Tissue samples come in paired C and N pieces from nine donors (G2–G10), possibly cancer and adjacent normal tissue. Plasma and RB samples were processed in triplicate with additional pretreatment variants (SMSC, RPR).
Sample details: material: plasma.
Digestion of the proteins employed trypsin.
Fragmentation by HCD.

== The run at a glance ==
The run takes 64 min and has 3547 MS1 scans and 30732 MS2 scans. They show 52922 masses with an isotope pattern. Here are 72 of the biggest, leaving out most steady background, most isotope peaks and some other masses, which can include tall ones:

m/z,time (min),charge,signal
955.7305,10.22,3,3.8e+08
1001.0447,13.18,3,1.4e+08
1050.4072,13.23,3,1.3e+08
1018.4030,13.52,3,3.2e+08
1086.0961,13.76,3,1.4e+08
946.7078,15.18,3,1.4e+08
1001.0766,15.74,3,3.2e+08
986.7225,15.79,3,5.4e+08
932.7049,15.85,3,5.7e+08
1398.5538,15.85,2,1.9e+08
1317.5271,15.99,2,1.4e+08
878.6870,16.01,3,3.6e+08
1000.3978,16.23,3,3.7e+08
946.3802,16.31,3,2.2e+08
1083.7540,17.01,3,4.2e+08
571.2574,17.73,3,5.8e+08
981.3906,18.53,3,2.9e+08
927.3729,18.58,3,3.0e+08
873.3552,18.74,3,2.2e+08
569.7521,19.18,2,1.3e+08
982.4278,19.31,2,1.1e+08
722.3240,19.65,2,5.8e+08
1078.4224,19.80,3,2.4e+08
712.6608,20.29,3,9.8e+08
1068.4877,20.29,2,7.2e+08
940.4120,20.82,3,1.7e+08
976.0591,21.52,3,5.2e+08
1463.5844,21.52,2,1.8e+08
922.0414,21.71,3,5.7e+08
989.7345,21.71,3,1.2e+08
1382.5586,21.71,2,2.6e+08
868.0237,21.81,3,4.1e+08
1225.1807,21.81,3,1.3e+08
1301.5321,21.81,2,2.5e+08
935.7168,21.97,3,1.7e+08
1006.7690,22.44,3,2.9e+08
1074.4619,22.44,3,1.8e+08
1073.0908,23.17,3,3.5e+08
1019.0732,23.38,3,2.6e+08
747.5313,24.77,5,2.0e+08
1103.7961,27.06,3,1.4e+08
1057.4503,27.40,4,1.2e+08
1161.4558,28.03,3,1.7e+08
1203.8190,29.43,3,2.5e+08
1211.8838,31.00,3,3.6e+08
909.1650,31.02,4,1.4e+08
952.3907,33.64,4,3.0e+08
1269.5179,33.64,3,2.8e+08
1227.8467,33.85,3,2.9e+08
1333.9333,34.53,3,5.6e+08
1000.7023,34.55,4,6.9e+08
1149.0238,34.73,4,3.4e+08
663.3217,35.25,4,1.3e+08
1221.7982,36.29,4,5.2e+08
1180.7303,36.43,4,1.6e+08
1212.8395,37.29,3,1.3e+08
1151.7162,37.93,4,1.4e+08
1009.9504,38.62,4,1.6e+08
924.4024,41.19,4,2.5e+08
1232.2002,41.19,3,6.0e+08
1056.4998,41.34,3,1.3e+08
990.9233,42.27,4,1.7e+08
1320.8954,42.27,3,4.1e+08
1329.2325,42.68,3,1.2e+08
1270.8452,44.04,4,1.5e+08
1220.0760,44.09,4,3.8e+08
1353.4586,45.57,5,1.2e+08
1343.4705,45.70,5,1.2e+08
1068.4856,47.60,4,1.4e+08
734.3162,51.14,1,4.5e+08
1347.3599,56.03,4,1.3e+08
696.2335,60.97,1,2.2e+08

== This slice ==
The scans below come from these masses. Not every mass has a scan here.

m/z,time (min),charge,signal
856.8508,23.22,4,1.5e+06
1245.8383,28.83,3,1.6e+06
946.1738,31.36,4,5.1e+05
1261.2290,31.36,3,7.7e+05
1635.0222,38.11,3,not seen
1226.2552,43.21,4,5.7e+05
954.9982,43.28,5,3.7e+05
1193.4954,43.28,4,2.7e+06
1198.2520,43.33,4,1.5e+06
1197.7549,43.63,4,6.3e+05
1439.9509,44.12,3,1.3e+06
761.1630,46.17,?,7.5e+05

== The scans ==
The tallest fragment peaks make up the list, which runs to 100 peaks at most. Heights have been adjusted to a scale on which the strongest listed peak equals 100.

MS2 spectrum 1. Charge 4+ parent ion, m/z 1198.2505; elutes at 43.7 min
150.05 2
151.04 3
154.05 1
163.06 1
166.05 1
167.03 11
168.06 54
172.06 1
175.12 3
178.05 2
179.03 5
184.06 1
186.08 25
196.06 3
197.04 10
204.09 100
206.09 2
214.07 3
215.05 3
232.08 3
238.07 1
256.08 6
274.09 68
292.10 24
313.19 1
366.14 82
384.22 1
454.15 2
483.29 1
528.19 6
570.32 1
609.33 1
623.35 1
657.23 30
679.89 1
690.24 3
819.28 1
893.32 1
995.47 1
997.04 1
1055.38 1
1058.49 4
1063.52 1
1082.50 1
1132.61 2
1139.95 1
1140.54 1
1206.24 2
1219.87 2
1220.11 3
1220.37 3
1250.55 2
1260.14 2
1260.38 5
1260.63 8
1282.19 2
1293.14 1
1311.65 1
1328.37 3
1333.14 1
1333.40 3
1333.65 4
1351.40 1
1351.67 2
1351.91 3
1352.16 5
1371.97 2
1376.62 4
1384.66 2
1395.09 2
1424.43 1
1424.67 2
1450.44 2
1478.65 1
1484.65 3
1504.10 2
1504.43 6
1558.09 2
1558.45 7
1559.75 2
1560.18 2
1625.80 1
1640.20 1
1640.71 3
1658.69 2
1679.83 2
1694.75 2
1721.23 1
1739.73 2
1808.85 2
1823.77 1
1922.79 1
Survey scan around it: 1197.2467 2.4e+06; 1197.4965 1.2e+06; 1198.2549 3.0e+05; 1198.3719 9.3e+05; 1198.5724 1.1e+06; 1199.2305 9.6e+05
Top hit: ALQAVYSMMSWPDDVPPEGWNR carrying about 2239 Da of N-glycan of unsettled composition, taking the precursor as the M+2 isotope peak (high, 90%)
Fragment ions: 204.09 oxonium HexNAc; 366.14 oxonium HexHexNAc; 168.06 oxonium HexNAc-2H2O; 186.08 oxonium HexNAc-H2O; 528.19 oxonium Hex2HexNAc; 1376.62 Y1 2+; 1640.71 Y4 2+ isotope; 175.12 y1; 1694.75 b15; 384.22 b4; 483.29 b5; 1640.20 Y4 2+; 313.19 b3; 1721.23 Y5 2+; 995.47 b9; 1082.50 b10

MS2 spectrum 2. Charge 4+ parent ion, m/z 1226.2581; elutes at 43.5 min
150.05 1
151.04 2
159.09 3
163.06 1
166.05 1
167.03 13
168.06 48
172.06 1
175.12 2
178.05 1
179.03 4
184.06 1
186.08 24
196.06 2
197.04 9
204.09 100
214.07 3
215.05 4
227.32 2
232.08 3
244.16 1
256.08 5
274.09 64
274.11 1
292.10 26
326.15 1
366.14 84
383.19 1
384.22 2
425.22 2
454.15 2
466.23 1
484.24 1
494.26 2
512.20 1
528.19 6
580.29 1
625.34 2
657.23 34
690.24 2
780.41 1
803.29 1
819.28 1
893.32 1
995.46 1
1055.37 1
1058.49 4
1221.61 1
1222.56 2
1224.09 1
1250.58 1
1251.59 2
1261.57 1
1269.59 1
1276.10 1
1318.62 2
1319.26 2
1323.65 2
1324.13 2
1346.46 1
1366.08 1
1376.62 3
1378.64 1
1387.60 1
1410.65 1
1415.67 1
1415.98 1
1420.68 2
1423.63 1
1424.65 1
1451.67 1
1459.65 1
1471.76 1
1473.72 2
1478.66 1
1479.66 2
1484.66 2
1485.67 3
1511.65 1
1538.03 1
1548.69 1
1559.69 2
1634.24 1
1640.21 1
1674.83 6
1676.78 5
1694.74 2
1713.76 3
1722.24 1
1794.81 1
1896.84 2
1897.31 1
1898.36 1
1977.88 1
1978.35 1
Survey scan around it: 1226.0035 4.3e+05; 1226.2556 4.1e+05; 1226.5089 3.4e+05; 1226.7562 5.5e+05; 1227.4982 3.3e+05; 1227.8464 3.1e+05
Top hit: no reliable match

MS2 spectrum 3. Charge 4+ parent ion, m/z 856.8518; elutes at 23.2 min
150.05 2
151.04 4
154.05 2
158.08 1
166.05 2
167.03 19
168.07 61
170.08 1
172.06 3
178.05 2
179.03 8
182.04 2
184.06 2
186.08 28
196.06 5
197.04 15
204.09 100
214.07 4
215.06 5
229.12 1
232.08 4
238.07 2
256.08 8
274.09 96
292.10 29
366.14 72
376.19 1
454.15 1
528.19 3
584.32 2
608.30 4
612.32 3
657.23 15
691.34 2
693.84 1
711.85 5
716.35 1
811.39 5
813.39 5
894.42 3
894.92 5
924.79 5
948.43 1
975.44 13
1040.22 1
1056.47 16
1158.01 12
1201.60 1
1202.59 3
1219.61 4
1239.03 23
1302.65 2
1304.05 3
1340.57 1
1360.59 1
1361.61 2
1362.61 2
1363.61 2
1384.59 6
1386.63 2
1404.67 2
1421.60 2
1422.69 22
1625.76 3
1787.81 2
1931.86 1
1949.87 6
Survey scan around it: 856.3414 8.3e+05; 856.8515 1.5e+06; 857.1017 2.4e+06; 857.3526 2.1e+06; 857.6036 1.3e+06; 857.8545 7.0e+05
Top hit: EVFVHPN[+2204.7724]YSK (high, 90%)
Fragment ions: 204.09 oxonium HexNAc; 274.09 oxonium NeuAc-H2O; 366.14 oxonium HexHexNAc; 168.07 oxonium HexNAc-2H2O; 292.10 oxonium NeuAc; 186.08 oxonium HexNAc-H2O; 1422.69 Y1; 1056.47 b9-NH3; 657.23 oxonium HexHexNAcNeuAc; 975.44 Y4 2+; 1949.87 Y4; 711.85 Y1 2+; 894.92 Y3 2+ isotope; 813.39 Y2 2+; 1219.61 Y0; 608.30 y5; 528.19 oxonium Hex2HexNAc; 894.42 Y3 2+; 612.32 b5; 1625.76 Y2; 1787.81 Y3; 584.32 a5; 376.19 b3; 229.12 b2

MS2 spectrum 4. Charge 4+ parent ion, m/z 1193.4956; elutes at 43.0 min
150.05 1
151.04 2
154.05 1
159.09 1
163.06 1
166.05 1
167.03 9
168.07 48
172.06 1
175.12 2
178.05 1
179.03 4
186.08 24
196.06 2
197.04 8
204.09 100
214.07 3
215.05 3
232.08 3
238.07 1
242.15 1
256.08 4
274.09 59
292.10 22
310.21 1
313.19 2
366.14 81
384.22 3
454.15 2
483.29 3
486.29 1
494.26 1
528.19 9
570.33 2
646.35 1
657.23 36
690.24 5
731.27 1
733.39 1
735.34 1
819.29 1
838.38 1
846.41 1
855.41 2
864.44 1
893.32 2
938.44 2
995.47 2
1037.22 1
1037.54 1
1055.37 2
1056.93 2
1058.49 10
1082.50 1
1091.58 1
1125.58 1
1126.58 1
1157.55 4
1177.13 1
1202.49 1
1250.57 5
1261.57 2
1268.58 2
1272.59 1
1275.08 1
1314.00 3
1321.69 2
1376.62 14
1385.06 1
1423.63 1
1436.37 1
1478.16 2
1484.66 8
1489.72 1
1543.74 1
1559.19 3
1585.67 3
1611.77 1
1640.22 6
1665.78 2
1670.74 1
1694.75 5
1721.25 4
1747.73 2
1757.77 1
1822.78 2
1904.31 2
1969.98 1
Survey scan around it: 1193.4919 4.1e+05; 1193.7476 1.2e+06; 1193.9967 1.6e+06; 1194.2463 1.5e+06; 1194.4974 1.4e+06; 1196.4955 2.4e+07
Top hit: ALQAVYSMMSWPDDVPPEGWNR, glycosylated (about 2222 Da of glycan, composition uncertain) (high, 90%)
Fragment ions: 204.09 oxonium HexNAc; 366.14 oxonium HexHexNAc; 274.09 oxonium NeuAc-H2O; 168.07 oxonium HexNAc-2H2O; 657.23 oxonium HexHexNAcNeuAc; 186.08 oxonium HexNAc-H2O; 292.10 oxonium NeuAc; 1376.62 Y1 2+; 528.19 oxonium Hex2HexNAc; 1640.22 Y4 2+; 1250.57 b11-H2O; 1694.75 b15; 1721.25 Y5 2+; 384.22 b4; 483.29 b5; 1559.19 Y3 2+; 313.19 b3; 1478.16 Y2 2+; 175.12 y1; 1268.58 b11; 995.47 b9; 855.41 y7; 733.39 b7; 646.35 b6; 1082.50 b10; 159.09 imm W; 846.41 b8-H2O; 838.38 y7-NH3; 1275.08 Y0 2+; 242.15 int. LQ

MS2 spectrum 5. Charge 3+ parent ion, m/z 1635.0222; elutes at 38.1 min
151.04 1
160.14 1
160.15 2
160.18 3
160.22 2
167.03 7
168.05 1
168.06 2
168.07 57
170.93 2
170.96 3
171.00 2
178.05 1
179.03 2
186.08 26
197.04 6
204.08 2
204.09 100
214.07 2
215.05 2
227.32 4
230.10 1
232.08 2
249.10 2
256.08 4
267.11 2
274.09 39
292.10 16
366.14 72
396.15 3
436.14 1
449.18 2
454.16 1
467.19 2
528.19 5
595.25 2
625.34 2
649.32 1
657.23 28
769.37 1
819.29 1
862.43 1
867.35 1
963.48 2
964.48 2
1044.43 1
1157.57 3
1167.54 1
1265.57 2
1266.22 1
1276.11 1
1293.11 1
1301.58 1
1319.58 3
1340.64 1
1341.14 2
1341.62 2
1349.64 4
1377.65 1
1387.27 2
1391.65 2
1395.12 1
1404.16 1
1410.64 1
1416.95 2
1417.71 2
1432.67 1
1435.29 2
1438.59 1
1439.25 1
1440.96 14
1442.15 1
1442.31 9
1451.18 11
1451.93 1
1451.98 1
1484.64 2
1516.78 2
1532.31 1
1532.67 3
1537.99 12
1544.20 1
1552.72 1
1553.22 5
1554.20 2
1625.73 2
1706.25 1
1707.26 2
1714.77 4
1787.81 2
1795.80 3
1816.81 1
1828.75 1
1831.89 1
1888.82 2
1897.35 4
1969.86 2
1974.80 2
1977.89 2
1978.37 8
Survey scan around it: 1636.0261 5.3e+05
Top hit: EHEAQSN[+2204.7724]ASLDVFLGHTNVEELMK (high, 90%)
Fragment ions: 204.09 oxonium HexNAc; 366.14 oxonium HexHexNAc; 168.07 oxonium HexNAc-2H2O; 274.09 oxonium NeuAc-H2O; 657.23 oxonium HexHexNAcNeuAc; 186.08 oxonium HexNAc-H2O; 292.10 oxonium NeuAc; 1451.18 Y1 2+; 1553.22 Y2 2+ isotope; 528.19 oxonium Hex2HexNAc; 1714.77 Y4 2+; 1349.64 Y0 2+; 1795.80 Y5 2+; 1157.57 y10; 396.15 b3; 595.25 b5; 249.10 b2-H2O; 267.11 b2; 1516.78 y13; 964.48 y8 isotope; 449.18 b4-H2O; 1417.71 y12; 963.48 y8; 467.19 b4; 1410.64 b13-H2O; 1552.72 Y2 2+; 649.32 y5; 1276.11 y23-H2O 2+; 862.43 y7; 867.35 b8

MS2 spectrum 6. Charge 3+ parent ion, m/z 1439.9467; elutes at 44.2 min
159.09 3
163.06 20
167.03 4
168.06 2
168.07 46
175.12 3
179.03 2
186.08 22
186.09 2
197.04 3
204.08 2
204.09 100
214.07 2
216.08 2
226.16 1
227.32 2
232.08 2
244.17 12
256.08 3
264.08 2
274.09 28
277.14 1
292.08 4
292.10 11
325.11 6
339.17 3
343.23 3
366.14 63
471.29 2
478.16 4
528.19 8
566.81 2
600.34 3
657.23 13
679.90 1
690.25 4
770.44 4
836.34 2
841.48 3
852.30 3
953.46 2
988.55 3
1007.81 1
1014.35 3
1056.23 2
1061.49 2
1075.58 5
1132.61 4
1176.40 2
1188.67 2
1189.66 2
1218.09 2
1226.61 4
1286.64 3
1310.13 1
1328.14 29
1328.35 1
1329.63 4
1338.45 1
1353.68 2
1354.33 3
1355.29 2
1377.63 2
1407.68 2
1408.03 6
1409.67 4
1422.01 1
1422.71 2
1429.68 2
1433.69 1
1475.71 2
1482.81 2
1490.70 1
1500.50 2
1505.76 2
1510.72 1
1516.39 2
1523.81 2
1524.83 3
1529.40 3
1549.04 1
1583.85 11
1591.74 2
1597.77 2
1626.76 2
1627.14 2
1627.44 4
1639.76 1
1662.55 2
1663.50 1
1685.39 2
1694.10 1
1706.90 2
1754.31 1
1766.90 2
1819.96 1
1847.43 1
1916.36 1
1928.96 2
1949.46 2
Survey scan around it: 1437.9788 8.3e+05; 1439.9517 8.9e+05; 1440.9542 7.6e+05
Top hit: C[+57.0215]MWSSALNSLNLSFAGLEQVPK, glycosylated (about 1865 Da of glycan, composition uncertain), taking the precursor as the M+1 isotope peak (high, 90%)
Fragment ions: 204.09 oxonium HexNAc; 366.14 oxonium HexHexNAc; 168.07 oxonium HexNAc-2H2O; 1328.14 Y1 2+; 186.08 oxonium HexNAc-H2O; 244.17 y2; 528.19 oxonium Hex2HexNAc; 1075.58 y10; 478.16 b3; 770.44 y7; 1226.61 Y0 2+; 292.08 b2; 159.09 imm W; 841.48 y8; 600.34 y5; 343.23 y3; 988.55 y9; 471.29 y4; 1429.68 Y2 2+; 836.34 b7; 953.46 Y2 3+; 1377.63 b12; 264.08 a2; 1591.74 Y4 2+; 1188.67 y11; 1061.49 Y4 3+; 226.16 y2-H2O; 1510.72 Y3 2+

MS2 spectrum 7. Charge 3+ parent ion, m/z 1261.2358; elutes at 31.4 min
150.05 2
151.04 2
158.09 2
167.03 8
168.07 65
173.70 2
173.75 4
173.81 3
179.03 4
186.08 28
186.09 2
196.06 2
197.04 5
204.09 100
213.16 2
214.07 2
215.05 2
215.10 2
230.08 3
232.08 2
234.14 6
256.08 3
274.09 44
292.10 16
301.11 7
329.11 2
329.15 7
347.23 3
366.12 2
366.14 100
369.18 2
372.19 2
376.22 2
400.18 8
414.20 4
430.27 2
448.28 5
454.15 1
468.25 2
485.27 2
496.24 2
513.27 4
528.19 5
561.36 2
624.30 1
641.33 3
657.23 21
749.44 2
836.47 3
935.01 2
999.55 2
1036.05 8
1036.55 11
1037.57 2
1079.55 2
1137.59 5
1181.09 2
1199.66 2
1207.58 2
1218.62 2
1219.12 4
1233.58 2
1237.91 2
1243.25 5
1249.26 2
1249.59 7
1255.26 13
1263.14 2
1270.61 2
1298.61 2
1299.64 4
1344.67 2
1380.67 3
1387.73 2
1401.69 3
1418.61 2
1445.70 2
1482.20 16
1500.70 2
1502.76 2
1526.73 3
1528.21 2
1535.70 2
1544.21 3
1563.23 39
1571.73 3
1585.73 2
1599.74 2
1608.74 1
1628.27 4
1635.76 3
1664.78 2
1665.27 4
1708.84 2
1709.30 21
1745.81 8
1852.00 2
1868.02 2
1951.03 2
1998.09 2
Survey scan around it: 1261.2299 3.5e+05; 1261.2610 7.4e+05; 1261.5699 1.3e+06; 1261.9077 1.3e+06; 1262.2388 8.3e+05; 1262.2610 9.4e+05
Top hit: VDNALQS[+79.9663]GNSQESVTEQDS[+79.9663]KDSTYSLSSTLTLSK isolated at M+2 (very low, 20%); alternatively VDNALQSGNS[+79.9663]QESVTEQDS[+79.9663]KDSTYSLSSTLTLSK isolated at M+2 (very low, 15%); alternatively VDNALQS[+79.9663]GNSQES[+79.9663]VTEQDSKDSTYSLSSTLTLSK isolated at M+2 (very low, 10%); alternatively VDNALQSGNSQES[+79.9663]VTEQDS[+79.9663]KDSTYSLSSTLTLSK isolated at M+2 (very low, 10%); alternatively none of these (low, 45%)
Localization is not certain.
Fragment ions, assuming the first: 400.18 b4; 329.15 b3; 234.14 y2; 448.28 y4; 513.27 b5; 836.47 y8; 641.33 b6; 347.23 y3; 485.27 a5; 430.27 y4-H2O; 372.19 a4; 1387.73 y13; 215.10 b2; 1502.76 y14; 749.44 y7; 561.36 y5; 1199.66 y11; 496.24 b5-NH3; 624.30 b6-NH3

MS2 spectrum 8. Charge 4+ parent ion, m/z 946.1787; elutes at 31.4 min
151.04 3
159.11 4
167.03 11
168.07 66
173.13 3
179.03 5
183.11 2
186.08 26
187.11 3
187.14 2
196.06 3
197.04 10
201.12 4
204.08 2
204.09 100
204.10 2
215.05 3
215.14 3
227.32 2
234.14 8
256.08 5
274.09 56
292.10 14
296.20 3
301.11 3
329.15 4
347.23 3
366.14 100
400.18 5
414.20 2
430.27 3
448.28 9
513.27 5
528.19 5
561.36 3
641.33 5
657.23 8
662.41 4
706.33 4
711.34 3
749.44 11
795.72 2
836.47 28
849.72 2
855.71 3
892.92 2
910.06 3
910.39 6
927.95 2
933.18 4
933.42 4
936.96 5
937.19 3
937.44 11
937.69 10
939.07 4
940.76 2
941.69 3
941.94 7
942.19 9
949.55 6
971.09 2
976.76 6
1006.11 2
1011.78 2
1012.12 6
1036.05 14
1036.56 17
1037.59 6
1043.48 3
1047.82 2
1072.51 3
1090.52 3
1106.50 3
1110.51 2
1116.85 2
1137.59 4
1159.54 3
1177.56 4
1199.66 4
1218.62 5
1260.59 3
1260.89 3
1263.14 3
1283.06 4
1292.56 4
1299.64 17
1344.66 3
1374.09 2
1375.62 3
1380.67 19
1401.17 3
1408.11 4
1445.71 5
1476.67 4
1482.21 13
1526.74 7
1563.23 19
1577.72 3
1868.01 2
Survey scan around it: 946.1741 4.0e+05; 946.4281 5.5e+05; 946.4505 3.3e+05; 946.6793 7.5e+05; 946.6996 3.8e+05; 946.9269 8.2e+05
Top hit: none found

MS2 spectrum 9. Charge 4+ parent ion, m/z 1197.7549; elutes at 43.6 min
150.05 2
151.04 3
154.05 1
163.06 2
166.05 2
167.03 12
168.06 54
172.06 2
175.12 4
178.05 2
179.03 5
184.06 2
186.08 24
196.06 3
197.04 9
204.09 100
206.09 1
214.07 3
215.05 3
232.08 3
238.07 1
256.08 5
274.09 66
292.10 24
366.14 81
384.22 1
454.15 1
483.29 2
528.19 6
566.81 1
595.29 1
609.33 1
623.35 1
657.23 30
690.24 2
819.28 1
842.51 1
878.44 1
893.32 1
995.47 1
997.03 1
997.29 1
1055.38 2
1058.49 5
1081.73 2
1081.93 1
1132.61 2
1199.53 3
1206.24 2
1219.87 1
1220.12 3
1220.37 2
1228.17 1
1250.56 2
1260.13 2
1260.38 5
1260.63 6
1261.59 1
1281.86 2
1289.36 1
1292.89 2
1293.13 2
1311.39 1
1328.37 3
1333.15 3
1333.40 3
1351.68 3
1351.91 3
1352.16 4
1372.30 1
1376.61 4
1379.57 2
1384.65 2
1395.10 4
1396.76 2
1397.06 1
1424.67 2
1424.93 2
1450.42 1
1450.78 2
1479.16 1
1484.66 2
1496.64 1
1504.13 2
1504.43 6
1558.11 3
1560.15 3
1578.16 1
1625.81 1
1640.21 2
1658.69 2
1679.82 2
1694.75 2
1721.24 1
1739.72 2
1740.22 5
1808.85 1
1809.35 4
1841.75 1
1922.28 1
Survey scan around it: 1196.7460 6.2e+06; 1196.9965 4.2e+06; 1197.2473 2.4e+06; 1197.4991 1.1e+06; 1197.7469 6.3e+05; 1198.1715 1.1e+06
Top hit: ALQAVYSMMSWPDDVPPEGWNR carrying about 2239 Da of N-glycan of unsettled composition (high, 90%)
Fragment ions: 204.09 oxonium HexNAc; 366.14 oxonium HexHexNAc; 168.06 oxonium HexNAc-2H2O; 186.08 oxonium HexNAc-H2O; 528.19 oxonium Hex2HexNAc; 1376.61 Y1 2+; 175.12 y1; 1694.75 b15; 1250.56 b11-H2O; 483.29 b5; 1640.21 Y4 2+; 384.22 b4; 995.47 b9; 1721.24 Y5 2+

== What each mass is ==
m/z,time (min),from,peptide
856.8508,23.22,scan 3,EVFVHPN[+2204.7724]YSK
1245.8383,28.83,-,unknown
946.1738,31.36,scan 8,unknown
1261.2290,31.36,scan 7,VDNALQS[+79.9663]GNSQESVTEQDS[+79.9663]KDSTYSLSSTLTLSK isolated at M+2 (only a guess)
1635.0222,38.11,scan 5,EHEAQSN[+2204.7724]ASLDVFLGHTNVEELMK
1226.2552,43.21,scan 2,unknown
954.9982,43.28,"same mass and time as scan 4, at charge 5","ALQAVYSMMSWPDDVPPEGWNR with an N-glycan of about 2222 Da, composition not settled"
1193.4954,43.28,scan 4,ALQAVYSMMSWPDDVPPEGWNR plus an N-glycan near 2222 Da; its composition is open
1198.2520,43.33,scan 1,"ALQAVYSMMSWPDDVPPEGWNR, glycosylated (about 2239 Da of glycan, composition uncertain), taking the precursor as the M+2 isotope peak"
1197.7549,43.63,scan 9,"ALQAVYSMMSWPDDVPPEGWNR with an N-glycan of about 2239 Da, composition not settled"
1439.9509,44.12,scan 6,"C[+57.0215]MWSSALNSLNLSFAGLEQVPK, glycosylated (about 1865 Da of glycan, composition uncertain), taking the precursor as the M+1 isotope peak"
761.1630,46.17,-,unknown